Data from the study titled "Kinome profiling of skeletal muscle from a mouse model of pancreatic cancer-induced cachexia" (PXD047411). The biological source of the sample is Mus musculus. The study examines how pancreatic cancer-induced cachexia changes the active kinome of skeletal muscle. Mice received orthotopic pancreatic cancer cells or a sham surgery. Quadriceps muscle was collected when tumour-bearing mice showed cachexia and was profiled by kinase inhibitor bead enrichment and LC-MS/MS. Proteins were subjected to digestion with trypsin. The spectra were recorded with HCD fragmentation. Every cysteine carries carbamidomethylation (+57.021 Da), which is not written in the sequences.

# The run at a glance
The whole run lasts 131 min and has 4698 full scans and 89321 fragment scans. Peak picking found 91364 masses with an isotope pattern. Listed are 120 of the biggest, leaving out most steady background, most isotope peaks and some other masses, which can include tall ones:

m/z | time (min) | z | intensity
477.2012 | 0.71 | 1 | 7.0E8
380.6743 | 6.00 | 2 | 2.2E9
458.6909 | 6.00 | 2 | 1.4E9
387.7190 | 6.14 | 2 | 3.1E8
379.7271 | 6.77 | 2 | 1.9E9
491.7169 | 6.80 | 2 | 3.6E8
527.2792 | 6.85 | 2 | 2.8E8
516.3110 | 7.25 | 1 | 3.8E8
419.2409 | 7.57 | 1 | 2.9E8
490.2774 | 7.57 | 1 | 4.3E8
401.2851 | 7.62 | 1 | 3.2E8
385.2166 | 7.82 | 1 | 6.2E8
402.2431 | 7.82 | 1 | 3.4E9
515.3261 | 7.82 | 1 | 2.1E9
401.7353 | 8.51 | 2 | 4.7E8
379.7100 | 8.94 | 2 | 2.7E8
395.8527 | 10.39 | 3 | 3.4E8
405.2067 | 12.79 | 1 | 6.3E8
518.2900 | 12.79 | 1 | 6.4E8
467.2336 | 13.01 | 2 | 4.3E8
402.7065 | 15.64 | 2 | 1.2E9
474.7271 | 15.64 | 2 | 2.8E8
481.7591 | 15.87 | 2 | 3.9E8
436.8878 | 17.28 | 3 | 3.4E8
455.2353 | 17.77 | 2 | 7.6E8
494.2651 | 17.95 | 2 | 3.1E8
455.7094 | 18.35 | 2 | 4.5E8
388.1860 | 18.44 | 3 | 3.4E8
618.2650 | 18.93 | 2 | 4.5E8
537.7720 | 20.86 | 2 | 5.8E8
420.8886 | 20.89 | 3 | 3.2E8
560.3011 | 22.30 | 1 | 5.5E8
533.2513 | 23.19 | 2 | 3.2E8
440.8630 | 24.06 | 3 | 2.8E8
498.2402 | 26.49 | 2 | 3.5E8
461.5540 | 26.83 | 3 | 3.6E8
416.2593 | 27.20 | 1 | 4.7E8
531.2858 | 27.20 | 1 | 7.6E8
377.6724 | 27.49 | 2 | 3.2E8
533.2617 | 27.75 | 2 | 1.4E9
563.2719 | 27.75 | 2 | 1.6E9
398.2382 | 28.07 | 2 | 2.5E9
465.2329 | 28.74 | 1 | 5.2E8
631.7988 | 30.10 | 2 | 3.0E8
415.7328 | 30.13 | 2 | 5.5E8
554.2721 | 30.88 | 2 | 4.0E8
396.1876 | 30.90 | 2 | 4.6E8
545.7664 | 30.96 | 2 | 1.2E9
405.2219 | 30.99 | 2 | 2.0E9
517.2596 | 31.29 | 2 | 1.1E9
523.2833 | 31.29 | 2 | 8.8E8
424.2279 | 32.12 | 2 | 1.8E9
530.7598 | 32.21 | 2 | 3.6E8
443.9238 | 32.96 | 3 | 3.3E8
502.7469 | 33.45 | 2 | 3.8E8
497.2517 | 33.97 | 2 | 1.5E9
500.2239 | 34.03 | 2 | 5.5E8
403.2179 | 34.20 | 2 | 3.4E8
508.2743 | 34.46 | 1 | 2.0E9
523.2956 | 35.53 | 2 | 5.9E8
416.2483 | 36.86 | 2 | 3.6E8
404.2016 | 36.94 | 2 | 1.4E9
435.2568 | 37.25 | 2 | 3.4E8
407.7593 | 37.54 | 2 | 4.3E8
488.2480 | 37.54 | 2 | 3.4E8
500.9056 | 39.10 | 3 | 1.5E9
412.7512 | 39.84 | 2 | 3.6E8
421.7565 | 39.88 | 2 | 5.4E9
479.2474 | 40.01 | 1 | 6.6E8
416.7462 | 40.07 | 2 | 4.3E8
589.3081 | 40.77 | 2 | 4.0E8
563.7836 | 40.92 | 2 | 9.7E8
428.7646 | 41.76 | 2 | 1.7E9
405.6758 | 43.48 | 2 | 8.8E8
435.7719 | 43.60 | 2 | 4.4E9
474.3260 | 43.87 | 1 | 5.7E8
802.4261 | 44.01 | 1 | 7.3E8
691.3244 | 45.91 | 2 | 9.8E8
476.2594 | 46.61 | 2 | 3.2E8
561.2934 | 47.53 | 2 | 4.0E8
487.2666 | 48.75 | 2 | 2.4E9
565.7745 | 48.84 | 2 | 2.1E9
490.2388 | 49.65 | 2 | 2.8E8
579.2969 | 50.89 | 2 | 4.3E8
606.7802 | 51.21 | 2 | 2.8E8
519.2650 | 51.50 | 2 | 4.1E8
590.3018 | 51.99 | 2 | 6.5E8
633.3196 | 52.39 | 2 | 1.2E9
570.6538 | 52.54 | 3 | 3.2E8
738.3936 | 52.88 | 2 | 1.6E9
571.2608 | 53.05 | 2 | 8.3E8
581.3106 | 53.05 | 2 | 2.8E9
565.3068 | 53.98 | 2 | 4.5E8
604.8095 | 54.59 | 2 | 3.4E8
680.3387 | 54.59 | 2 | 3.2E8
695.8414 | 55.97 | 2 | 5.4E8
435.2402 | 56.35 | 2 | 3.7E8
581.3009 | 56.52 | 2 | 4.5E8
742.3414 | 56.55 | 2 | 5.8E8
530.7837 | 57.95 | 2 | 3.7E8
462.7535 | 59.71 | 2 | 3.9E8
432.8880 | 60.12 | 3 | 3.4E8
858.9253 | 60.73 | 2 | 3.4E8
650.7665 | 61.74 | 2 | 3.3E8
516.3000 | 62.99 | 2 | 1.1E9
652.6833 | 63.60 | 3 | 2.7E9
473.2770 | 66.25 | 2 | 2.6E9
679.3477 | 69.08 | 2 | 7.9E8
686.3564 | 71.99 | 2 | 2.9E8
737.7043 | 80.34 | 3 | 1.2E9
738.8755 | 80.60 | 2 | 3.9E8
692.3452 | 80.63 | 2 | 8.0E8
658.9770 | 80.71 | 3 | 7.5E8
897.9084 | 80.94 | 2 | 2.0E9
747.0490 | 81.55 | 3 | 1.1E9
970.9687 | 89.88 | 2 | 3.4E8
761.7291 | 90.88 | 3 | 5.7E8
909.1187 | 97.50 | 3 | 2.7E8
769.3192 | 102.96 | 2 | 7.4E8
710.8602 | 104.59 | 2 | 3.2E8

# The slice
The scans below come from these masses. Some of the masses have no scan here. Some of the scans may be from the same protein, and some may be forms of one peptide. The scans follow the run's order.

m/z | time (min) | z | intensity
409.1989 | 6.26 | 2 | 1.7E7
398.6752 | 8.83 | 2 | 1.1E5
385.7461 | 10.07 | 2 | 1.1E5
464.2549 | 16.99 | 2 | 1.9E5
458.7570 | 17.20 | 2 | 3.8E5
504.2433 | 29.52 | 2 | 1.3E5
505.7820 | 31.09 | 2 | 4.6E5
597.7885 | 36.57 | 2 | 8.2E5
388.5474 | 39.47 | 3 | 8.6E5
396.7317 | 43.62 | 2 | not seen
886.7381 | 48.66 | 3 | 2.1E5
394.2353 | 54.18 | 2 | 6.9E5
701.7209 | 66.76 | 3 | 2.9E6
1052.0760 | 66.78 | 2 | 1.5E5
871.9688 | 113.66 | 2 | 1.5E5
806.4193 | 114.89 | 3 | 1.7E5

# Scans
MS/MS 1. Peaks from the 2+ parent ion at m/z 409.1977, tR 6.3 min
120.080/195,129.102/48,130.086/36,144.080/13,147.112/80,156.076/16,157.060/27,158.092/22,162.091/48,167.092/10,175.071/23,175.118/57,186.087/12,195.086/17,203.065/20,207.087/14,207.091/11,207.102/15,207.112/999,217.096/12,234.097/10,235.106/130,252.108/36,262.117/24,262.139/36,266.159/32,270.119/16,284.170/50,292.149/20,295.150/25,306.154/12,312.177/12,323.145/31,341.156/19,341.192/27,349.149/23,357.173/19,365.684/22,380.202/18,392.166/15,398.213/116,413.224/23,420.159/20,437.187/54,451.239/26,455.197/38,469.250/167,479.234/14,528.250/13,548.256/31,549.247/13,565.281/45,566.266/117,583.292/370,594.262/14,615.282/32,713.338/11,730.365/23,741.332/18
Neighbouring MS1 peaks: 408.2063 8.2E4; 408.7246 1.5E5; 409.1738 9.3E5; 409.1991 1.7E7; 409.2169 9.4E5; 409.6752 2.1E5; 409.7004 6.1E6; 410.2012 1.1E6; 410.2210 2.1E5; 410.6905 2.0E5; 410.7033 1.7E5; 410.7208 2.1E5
Plausible peptides:
1. SFNAGGHK | almost certain, 99%
Source protein: Non-selective voltage-gated ion channel VDAC2 (Vdac2, Q60930)
Peak labels:
207.112 → a2+
583.292 → y6+
120.080 → imm. F
469.250 → y5+
235.106 → b2+
566.266 → y6-NH3+
398.213 → y4+
147.112 → y1+
284.170 → y2+
129.102 → y1-H2O+
252.108 → internal GGH
130.086 → y1-NH3+
266.159 → y2-H2O+
323.145 → internal AGGH
341.192 → y3+
262.117 → internal FN
730.365 → y7+
349.149 → b3+
158.092 → internal NA-CO
365.684 → y7++
292.149 → y6++
357.173 → y7-NH3++
380.202 → y4-H2O+
195.086 → internal GH
186.087 → internal NA
217.096 → b2-H2O+
713.338 → y7-NH3+
167.092 → internal GH-CO

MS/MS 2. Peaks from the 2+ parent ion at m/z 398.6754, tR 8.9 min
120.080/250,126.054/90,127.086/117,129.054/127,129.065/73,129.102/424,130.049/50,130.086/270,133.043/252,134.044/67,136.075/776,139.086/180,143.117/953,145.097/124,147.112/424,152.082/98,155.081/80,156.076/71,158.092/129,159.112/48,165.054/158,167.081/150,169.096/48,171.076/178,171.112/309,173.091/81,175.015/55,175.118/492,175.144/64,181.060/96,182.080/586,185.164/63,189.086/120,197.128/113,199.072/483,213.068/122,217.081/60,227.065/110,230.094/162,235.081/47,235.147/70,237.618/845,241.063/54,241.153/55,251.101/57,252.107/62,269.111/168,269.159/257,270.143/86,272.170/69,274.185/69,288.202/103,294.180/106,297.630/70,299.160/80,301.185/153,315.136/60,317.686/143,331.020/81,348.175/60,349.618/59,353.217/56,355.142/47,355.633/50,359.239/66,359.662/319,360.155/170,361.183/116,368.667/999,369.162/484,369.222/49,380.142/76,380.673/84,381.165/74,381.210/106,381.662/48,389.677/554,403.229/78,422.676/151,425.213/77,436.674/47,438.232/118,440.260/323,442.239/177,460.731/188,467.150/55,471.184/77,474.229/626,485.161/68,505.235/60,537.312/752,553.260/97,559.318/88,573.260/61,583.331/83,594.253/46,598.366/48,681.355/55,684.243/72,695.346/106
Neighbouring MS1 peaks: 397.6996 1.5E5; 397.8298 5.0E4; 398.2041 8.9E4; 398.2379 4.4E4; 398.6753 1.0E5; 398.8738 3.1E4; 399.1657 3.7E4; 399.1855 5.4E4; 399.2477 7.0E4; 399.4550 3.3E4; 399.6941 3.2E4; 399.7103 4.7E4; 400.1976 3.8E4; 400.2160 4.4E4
Plausible peptides:
1. QDDGSFK | highly likely, 90%
Source protein: Protein-glutamine gamma-glutamyltransferase K (Tgm1, Q9JLF6)
Peak labels:
147.112 → y1+
129.102 → y1-H2O+
130.086 → y1-NH3+
120.080 → imm. F
438.232 → y4+
227.065 → b2-NH3+
381.210 → y3+
294.180 → y2+
553.260 → y5+
485.161 → b5-H2O+

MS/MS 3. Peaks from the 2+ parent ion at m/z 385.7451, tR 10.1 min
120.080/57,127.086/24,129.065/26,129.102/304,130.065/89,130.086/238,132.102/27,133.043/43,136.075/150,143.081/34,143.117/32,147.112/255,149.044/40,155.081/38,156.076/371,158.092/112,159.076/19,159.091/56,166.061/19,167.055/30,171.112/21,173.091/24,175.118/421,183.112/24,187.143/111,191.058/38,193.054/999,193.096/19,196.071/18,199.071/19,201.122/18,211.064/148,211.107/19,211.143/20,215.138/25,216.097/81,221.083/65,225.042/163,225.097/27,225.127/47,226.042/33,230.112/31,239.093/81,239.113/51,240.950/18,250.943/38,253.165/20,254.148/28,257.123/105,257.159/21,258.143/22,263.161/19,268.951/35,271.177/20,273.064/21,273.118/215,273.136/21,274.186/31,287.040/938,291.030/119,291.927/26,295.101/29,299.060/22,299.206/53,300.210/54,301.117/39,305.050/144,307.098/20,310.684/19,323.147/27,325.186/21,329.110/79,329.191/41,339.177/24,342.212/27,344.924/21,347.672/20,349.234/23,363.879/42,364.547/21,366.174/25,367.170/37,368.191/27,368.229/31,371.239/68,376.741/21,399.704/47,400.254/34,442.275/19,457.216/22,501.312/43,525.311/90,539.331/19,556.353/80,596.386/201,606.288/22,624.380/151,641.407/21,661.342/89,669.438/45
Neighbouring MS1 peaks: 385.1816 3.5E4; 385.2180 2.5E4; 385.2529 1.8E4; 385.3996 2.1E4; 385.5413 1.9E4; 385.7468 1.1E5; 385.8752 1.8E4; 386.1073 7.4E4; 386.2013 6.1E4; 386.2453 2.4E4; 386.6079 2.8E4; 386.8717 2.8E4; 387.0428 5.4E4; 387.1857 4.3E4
Plausible peptides:
1. TLRPGVK | more likely than not, 65%
Source protein: Non-selective voltage-gated ion channel VDAC2 (Vdac2, Q60930) (or a close relative), if the peptide is right
Peak labels:
129.102 → y1-H2O+
147.112 → y1+
130.086 → y1-NH3+
596.386 → a6+
624.380 → b6+
187.143 → a2+
525.311 → b5+
556.353 → y5+
371.239 → b3+
669.438 → y6+
400.254 → y4+
215.138 → b2+
376.741 → precursor-H2O++
263.161 → b5++
539.331 → y5-NH3+

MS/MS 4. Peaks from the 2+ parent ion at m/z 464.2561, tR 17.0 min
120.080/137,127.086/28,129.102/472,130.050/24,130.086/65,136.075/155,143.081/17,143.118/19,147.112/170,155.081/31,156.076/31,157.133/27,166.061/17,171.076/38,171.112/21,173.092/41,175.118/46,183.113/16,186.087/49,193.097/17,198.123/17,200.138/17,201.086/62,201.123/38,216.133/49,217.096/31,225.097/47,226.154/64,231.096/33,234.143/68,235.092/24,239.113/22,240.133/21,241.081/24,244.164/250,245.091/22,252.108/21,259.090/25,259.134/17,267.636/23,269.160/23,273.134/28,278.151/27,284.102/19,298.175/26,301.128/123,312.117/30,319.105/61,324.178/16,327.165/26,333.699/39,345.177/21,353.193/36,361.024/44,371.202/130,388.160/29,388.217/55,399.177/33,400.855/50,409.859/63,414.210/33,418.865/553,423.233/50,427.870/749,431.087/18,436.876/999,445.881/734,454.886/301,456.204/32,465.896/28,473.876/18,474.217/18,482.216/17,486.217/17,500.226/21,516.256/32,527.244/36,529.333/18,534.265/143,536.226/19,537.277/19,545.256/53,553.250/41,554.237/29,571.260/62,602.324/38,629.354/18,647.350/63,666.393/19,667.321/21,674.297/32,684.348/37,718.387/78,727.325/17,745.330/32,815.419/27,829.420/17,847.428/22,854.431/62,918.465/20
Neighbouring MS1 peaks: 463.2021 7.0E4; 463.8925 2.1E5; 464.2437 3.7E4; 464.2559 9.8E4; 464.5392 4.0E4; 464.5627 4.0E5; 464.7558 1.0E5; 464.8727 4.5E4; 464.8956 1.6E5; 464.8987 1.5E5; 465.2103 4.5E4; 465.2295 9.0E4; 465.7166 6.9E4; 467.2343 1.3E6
Plausible peptides:
1. FNHTAIPK | highly likely, 90%
Source protein: Myozenin-3 (Myoz3, Q8R4E4)
Peak labels:
129.102 → y1-H2O+
244.164 → y2+
147.112 → y1+
120.080 → imm. F
130.086 → y1-NH3+
226.154 → y2-H2O+
571.260 → b5+
553.250 → b5-H2O+
333.699 → y6++
684.348 → b6+
399.177 → b3+
554.237 → b5-NH3+
245.091 → b2-NH3+
667.321 → b6-NH3+
500.226 → b4+
666.393 → y6+
529.333 → y5+
482.216 → b4-H2O+

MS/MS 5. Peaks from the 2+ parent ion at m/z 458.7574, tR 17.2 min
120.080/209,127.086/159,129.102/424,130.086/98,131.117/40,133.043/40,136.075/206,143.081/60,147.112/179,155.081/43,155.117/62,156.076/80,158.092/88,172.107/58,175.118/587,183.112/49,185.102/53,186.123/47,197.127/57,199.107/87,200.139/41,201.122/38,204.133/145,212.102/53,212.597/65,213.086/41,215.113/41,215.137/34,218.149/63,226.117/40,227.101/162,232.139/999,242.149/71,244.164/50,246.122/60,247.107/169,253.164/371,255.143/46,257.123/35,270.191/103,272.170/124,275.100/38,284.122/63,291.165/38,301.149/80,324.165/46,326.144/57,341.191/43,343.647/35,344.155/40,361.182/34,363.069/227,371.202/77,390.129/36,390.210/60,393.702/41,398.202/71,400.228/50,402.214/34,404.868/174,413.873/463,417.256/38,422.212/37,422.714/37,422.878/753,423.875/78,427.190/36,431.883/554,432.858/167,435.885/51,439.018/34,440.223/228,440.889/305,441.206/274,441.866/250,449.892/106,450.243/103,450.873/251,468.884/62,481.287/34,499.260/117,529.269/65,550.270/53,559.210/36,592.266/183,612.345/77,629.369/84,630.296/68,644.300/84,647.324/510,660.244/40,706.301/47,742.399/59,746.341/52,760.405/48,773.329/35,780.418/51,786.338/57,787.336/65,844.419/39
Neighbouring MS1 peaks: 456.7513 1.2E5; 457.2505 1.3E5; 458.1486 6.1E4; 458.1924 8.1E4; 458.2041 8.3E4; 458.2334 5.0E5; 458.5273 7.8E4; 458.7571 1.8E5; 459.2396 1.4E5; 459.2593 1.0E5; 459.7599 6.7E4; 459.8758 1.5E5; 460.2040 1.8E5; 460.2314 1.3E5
Plausible peptides:
1. LRPNFNR | highly likely, 90%
Source protein: Myozenin-3 (Myoz3, Q8R4E4)
Peak labels:
232.139 → b4-H2O++
175.118 → y1+
647.324 → y5+
253.164 → b2-NH3+
120.080 → imm. F
450.243 → precursor-NH3++
270.191 → b2+
158.092 → y1-NH3+
630.296 → y5-NH3+
742.399 → b6+
550.270 → y4+
324.165 → y5++
393.702 → y6-NH3++
481.287 → b4+
402.214 → y6++

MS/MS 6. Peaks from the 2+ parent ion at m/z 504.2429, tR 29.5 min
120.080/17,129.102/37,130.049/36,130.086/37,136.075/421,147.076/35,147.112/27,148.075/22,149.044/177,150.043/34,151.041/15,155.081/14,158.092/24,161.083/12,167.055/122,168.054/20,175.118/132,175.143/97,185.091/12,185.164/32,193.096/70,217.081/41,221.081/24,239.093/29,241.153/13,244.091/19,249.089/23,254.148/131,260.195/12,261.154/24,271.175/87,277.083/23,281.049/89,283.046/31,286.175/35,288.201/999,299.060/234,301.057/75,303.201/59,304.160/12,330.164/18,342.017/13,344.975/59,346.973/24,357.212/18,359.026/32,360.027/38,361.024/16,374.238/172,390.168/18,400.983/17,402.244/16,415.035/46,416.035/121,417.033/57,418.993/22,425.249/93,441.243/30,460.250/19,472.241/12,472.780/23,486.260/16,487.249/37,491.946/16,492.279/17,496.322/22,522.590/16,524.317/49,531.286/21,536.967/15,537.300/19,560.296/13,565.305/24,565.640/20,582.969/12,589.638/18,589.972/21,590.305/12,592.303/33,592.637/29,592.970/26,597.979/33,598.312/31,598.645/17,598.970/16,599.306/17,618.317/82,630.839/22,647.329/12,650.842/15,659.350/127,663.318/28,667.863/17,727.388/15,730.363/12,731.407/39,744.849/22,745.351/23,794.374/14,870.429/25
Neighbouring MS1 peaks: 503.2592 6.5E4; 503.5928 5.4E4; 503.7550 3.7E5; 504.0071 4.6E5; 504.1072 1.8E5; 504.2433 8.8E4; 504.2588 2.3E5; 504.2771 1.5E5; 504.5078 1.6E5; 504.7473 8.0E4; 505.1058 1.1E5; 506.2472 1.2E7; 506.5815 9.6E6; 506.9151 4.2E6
Plausible peptides:
1. M(+15.99)EISELNR | about even, 60%
Source protein: Keratin, type II cytoskeletal 2 epidermal (Krt2, Q3TTY5) (or a close relative), a common contaminant, if the peptide is right
Peak labels:
175.118 → y1+
618.317 → y5+
731.407 → y6+
158.092 → y1-NH3+
249.089 → a2+
277.083 → b2+
531.286 → y4+
390.168 → b3+
402.244 → y3+
472.241 → precursor-CH4SO++

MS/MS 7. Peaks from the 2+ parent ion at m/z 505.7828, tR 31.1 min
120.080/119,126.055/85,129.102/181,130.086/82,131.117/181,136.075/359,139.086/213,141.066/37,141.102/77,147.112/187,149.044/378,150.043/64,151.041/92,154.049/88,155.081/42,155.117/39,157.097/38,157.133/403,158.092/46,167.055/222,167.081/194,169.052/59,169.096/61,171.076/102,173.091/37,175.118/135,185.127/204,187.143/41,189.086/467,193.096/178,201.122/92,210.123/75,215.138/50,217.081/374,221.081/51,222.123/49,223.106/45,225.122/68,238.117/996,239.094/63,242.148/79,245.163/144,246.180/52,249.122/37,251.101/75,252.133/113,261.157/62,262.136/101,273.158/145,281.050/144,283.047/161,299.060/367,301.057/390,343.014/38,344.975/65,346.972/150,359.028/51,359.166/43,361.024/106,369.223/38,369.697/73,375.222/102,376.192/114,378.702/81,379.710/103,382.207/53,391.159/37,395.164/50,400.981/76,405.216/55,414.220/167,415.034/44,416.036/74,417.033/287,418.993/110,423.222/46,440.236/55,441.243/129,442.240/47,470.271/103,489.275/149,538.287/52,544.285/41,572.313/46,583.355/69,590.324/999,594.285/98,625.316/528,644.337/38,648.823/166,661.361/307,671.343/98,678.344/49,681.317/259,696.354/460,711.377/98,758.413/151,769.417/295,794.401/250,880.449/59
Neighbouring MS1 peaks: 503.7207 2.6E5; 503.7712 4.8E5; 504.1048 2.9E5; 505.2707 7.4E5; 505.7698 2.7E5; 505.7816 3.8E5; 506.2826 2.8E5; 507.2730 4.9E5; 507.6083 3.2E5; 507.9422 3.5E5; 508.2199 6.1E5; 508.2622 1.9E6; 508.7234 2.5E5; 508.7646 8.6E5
Plausible peptides:
1. LQGEISHVK | about even, 60%
Source protein: Keratin, type II cytoskeletal 2 epidermal (Krt2, Q3TTY5) (or a close relative), a common contaminant, if the peptide is right
Peak labels:
769.417 → y7+
147.112 → y1+
129.102 → y1-H2O+
470.271 → y4+
130.086 → y1-NH3+
242.148 → b2+
583.355 → y5+
225.122 → b2-NH3+
880.449 → y8-NH3+
440.236 → y8-H2O++
246.180 → y2+
Apparently also in the isolation window: SELSGNFEK (2+), giving b2+ 217.081, y3+ 423.222, y5+ 594.285, y6+ 681.317, y7+ 794.401

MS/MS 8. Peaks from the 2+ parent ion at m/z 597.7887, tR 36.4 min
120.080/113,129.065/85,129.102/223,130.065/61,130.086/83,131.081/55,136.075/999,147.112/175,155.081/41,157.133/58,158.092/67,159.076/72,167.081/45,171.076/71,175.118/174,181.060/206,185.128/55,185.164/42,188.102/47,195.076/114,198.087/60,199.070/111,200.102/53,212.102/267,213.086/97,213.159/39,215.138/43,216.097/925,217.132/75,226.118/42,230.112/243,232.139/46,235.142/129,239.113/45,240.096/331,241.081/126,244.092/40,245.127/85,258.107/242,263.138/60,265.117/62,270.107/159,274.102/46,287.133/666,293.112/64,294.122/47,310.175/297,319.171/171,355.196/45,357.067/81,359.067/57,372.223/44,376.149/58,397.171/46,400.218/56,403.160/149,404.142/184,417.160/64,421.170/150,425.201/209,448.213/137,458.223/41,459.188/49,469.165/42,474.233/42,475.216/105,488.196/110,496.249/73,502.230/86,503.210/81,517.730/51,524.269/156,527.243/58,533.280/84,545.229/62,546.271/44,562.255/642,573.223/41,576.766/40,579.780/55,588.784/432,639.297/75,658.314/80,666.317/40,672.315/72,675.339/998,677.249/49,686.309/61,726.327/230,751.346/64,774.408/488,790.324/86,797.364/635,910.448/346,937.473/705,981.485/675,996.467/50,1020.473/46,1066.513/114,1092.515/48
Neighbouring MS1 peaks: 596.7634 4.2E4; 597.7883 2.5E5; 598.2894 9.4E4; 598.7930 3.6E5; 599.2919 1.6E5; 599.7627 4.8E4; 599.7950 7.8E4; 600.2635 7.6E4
Plausible peptides:
1. QEYVLNESGR | almost certain, 99%
Source protein: Protein-glutamine gamma-glutamyltransferase K (Tgm1, Q9JLF6)
Peak labels:
136.075 → imm. Y
675.339 → y6+
216.097 → internal NE-CO
937.473 → y8+
562.255 → y5+
774.408 → y7+
588.784 → precursor-H2O++
240.096 → b2-H2O+
230.112 → a2+
258.107 → b2+
404.142 → b3-NH3+
175.118 → y1+
319.171 → y3+
421.170 → b3+
403.160 → b3-H2O+
448.213 → y4+
235.142 → internal YV-CO
241.081 → b2-NH3+
1066.513 → y9+
502.230 → b4-H2O+
503.210 → b4-NH3+
658.314 → y6-NH3+
158.092 → y1-NH3+
293.112 → internal EY
545.229 → y5-NH3+
265.117 → internal EY-CO
263.138 → internal YV
232.139 → y2+
274.102 → internal ESG
185.164 → internal VL-CO
244.092 → internal NE
213.159 → internal VL

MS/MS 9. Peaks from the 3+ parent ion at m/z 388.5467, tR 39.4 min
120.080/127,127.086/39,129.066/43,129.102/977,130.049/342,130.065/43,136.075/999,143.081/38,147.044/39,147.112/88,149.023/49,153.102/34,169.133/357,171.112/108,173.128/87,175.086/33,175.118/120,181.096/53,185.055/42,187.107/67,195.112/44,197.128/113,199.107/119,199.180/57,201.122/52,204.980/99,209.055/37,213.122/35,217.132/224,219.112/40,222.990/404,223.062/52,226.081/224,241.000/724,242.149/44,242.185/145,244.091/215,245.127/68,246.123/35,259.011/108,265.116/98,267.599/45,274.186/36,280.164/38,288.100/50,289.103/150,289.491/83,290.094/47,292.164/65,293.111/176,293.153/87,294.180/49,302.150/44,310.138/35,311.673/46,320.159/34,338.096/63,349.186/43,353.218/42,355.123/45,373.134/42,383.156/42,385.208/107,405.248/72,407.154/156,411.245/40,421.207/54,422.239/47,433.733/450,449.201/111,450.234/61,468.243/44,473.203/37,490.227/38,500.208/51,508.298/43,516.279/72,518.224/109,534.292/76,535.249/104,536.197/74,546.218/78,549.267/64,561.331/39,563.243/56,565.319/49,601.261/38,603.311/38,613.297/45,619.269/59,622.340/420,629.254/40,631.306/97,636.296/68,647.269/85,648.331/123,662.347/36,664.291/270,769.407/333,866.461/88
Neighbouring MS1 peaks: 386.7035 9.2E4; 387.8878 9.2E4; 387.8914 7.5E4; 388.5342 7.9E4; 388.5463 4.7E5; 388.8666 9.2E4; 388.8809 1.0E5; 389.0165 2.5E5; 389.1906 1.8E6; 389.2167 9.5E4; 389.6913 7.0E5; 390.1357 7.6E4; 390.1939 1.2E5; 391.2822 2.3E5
Plausible peptides:
1. TPVPFGGPHVR | almost certain, 99%
Source protein: Myozenin-3 (Myoz3, Q8R4E4)
Peak labels:
433.733 → y8++
622.340 → y6+
769.407 → y7+
120.080 → imm. F
175.118 → y1+
199.107 → b2+
171.112 → a2+
385.208 → y7++
866.461 → y8+
289.491 → y8+++
181.096 → b2-H2O+
565.319 → y5+
311.673 → y6++
508.298 → y4+
411.245 → y3+
280.164 → b3-H2O+
274.186 → y2+

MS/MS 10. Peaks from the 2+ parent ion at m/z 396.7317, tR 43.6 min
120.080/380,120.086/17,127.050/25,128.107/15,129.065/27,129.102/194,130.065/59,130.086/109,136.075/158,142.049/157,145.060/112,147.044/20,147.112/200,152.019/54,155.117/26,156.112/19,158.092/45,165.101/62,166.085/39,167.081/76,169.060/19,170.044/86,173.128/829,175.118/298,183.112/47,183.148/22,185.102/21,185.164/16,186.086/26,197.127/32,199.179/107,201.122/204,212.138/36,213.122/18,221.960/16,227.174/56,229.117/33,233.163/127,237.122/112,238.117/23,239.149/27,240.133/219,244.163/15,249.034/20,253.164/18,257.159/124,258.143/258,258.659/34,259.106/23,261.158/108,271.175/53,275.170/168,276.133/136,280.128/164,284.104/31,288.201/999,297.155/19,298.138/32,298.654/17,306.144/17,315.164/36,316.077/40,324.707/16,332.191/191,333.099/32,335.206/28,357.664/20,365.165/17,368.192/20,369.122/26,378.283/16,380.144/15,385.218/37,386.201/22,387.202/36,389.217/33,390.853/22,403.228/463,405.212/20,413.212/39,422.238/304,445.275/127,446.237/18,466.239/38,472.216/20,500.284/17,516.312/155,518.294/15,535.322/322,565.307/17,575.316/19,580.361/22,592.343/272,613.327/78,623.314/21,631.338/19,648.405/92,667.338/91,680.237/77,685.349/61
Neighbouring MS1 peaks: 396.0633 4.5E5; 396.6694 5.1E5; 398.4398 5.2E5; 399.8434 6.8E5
Plausible peptides:
1. GSLLFQK | highly likely, 90%
Source protein: Myozenin-3 (Myoz3, Q8R4E4)
Peak labels:
120.080 → imm. F
535.322 → y4+
422.238 → y3+
258.143 → b3+
240.133 → b3-H2O+
147.112 → y1+
129.102 → y1-H2O+
275.170 → y2+
257.159 → y2-H2O+
145.060 → b2+
130.086 → y1-NH3+
648.405 → y5+
389.217 → internal LFQ
127.050 → b2-H2O+
405.212 → y3-NH3+
500.284 → b5-H2O+
324.707 → y5++
518.294 → b5+

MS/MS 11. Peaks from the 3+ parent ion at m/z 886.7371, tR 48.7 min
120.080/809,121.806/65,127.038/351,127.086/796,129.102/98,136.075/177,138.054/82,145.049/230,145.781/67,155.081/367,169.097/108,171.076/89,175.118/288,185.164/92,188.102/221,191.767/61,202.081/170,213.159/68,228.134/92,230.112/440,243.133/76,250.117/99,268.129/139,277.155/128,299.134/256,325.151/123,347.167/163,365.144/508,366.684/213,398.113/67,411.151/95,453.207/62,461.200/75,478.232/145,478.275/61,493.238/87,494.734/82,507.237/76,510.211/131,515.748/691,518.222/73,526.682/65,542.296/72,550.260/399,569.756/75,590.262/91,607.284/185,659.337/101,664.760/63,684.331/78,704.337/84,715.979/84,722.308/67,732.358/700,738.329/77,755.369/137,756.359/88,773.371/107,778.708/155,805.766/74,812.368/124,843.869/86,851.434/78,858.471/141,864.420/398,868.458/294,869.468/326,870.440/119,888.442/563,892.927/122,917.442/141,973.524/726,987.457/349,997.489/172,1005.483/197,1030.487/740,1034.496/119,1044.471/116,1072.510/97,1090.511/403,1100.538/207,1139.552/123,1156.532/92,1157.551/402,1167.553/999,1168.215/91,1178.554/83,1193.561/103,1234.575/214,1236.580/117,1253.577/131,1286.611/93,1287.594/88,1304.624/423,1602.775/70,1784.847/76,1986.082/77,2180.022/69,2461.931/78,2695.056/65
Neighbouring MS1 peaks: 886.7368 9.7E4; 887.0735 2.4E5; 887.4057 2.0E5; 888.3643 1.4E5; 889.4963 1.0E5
Plausible peptides: none found

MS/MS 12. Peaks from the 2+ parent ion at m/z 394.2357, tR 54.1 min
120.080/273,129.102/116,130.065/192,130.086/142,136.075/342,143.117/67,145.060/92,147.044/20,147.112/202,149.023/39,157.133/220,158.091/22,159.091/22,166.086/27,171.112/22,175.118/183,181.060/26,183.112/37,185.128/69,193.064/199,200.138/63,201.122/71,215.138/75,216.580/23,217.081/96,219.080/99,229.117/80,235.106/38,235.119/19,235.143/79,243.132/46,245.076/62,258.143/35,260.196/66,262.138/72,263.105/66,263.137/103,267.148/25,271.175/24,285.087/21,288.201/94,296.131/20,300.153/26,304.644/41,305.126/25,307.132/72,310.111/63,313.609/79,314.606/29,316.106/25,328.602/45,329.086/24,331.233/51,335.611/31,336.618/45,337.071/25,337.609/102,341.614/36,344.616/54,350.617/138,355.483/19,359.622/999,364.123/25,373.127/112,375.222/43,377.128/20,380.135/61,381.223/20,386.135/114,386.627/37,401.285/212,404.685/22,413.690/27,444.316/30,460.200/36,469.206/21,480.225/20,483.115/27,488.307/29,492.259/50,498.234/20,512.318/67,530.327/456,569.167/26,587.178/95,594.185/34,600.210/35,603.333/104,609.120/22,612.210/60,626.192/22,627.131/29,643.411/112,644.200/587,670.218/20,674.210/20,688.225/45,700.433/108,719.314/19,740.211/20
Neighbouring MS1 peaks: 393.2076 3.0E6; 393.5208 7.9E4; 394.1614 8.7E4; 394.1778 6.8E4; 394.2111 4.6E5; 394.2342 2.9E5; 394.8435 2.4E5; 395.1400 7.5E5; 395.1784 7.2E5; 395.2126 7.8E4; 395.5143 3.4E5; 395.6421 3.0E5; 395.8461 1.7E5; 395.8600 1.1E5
Plausible peptides:
1. GSIEILR | about even, 40%
2. SGLELLR | less likely, 25%
Another sequence also explains some of the peaks.
Peak labels (first sequence):
530.327 → y4+
401.285 → y3+
175.118 → y1+
643.411 → y5+
288.201 → y2+
145.060 → b2+
512.318 → y4-H2O+
258.143 → b3+
271.175 → y2-NH3+
158.091 → y1-NH3+

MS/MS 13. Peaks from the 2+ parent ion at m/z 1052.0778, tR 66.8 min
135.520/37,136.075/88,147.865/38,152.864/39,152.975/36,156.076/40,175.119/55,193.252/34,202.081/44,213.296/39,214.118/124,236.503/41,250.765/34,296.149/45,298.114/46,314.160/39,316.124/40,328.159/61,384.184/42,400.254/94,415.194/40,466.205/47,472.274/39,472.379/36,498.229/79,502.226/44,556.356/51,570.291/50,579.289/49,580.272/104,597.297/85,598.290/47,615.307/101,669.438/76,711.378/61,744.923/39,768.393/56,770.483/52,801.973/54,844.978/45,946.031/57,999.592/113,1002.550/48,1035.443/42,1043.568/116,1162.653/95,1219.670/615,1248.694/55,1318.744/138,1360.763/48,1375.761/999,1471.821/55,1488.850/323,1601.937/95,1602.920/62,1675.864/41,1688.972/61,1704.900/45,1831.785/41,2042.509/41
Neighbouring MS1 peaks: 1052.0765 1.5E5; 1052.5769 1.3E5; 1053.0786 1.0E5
Plausible peptides:
1. VNNSSLIGVGYTQTLRPGVK | almost certain, 99%
Source protein: Non-selective voltage-gated ion channel VDAC2 (Vdac2, Q60930)
Peak labels:
1375.761 → y13+
1219.670 → y11+
1488.850 → y14+
1318.744 → y12+
214.118 → b2+
1043.568 → precursor-NH3++
999.592 → y9+
615.307 → b6+
1601.937 → y15+
1162.653 → y10+
400.254 → y4+
136.075 → imm. Y
597.297 → b6-H2O+
669.438 → y6+
1688.972 → y16+
711.378 → b7-NH3+
328.159 → b3+
768.393 → b8-NH3+
1471.821 → y14-NH3+
770.483 → y7+
556.356 → y5+
1002.550 → y19++
598.290 → b6-NH3+
298.114 → internal NNS-H2O
844.978 → y16++
502.226 → b5+
202.081 → internal NS
415.194 → b4+
316.124 → internal NNS
744.923 → y14++

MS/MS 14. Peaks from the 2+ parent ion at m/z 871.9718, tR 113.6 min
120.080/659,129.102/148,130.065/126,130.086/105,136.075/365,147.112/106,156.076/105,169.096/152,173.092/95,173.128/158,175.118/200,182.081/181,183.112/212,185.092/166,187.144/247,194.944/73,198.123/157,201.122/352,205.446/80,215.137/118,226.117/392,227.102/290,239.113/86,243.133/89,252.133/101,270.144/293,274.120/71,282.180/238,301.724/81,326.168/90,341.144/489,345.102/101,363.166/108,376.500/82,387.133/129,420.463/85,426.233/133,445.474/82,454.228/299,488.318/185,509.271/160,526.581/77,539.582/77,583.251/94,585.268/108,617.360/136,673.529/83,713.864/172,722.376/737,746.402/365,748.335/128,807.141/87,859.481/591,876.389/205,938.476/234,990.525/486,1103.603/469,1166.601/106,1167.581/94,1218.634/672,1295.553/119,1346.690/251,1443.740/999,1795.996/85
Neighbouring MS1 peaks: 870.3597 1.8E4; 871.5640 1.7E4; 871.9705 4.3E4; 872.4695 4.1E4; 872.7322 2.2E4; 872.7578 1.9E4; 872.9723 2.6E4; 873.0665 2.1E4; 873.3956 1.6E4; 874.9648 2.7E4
Plausible peptides:
1. LSVPQDLMIEELSLR | almost certain, 99%
Source protein: Myozenin-3 (Myoz3, Q8R4E4)
Peak labels:
1443.740 → y12+
722.376 → y12++
1218.634 → y10+
859.481 → y7+
341.144 → internal PQD
990.525 → y8+
1103.603 → y9+
226.117 → internal PQ
746.402 → y6+
201.122 → b2+
454.228 → internal PQDL
1346.690 → y11+
282.180 → b3-H2O+
183.112 → b2-H2O+
175.118 → y1+
488.318 → y4+
713.864 → y12-NH3++
173.128 → a2+
198.123 → internal PQ-CO
617.360 → y5+
215.137 → internal IE-CO
585.268 → internal PQDLM
243.133 → internal IE

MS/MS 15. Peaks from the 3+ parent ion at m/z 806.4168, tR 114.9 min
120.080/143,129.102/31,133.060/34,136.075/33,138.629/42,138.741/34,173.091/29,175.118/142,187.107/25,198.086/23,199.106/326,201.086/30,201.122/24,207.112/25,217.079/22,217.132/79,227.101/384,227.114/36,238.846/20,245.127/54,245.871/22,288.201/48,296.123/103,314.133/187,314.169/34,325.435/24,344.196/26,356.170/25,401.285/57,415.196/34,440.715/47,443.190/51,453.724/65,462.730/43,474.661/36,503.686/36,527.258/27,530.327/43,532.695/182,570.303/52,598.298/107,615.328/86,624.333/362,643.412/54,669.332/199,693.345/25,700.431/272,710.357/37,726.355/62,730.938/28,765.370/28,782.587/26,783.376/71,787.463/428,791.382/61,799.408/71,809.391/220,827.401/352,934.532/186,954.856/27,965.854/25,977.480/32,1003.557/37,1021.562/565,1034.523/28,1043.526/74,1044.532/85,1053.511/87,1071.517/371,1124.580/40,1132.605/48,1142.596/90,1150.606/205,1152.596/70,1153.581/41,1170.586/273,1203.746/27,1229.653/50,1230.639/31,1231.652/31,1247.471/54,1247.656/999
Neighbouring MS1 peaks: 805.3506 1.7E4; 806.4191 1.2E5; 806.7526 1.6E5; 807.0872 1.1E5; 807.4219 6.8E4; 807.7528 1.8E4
Plausible peptides:
1. EAIFHAGTPFVPESFSGLELLR | almost certain, 99%
Source protein: Myozenin-3 (Myoz3, Q8R4E4)
Peak labels:
1247.656 → y11+
1021.562 → y9+
787.463 → y7+
227.101 → internal PE
1071.517 → b10+
624.333 → y11++
827.401 → b8+
199.106 → internal TP
1170.586 → b11+
700.431 → y6+
809.391 → b8-H2O+
1150.606 → y10+
669.332 → b6+
314.133 → internal PES
934.532 → y8+
120.080 → imm. F
175.118 → y1+
598.298 → b5+
296.123 → internal PES-H2O
1142.596 → a11+
1053.511 → b10-H2O+
615.328 → y11-H2O++
1044.532 → a10+ iso1
217.132 → internal PF-CO
1043.526 → a10+
799.408 → a8+
453.724 → b9-H2O++
726.355 → b7+
401.285 → y3+
643.412 → y5+
245.127 → internal PF
570.303 → a5+
1229.653 → y11-H2O+
288.201 → y2+
462.730 → b9++
530.327 → y4+
1003.557 → y9-H2O+
314.169 → b3+
1231.652 → y11-NH3+ iso1
1230.639 → y11-NH3+
201.086 → b2+
173.091 → a2+
527.258 → b10-H2O++
344.196 → internal PFV
356.170 → internal FHA
217.079 → internal ES

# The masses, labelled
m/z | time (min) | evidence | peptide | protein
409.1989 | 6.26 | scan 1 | SFNAGGHK | Vdac2
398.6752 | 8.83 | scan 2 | QDDGSFK | Tgm1
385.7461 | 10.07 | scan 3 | TLRPGVK (uncertain) | Vdac2 (or a close relative), if the peptide is right
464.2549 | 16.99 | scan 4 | FNHTAIPK | Myoz3
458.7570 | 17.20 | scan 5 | LRPNFNR | Myoz3
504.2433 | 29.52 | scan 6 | M(+15.99)EISELNR (uncertain) | Krt2 (or a close relative), a contaminant, if the peptide is right
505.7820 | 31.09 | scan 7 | LQGEISHVK (uncertain) | Krt2 (or a close relative), a contaminant, if the peptide is right
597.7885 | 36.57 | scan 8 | QEYVLNESGR | Tgm1
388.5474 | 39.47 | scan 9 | TPVPFGGPHVR | Myoz3
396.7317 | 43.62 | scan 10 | GSLLFQK | Myoz3
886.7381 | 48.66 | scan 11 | not assigned | -
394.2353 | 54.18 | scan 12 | GSIEILR (only a guess) | -
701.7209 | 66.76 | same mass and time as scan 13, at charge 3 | VNNSSLIGVGYTQTLRPGVK | Vdac2
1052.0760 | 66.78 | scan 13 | VNNSSLIGVGYTQTLRPGVK | Vdac2
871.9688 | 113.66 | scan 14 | LSVPQDLMIEELSLR | Myoz3
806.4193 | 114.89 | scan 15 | EAIFHAGTPFVPESFSGLELLR | Myoz3

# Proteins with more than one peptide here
- Scans 1 and 13: 2 peptides of Non-selective voltage-gated ion channel VDAC2 (Vdac2, Q60930). These scans cover residues 249-268 and 279-286 of its 295 residues. Scan 3 may belong here too.
- Scans 2 and 8: 2 peptides of Protein-glutamine gamma-glutamyltransferase K (Tgm1, Q9JLF6). These scans cover residues 264-273 and 507-513 of its 815 residues.
- Scans 4, 5, 9, 10, 14 and 15: 6 peptides of Myozenin-3 (Myoz3, Q8R4E4). These scans cover residues 30-44, 48-54, 149-156 and 191-230 of its 245 residues.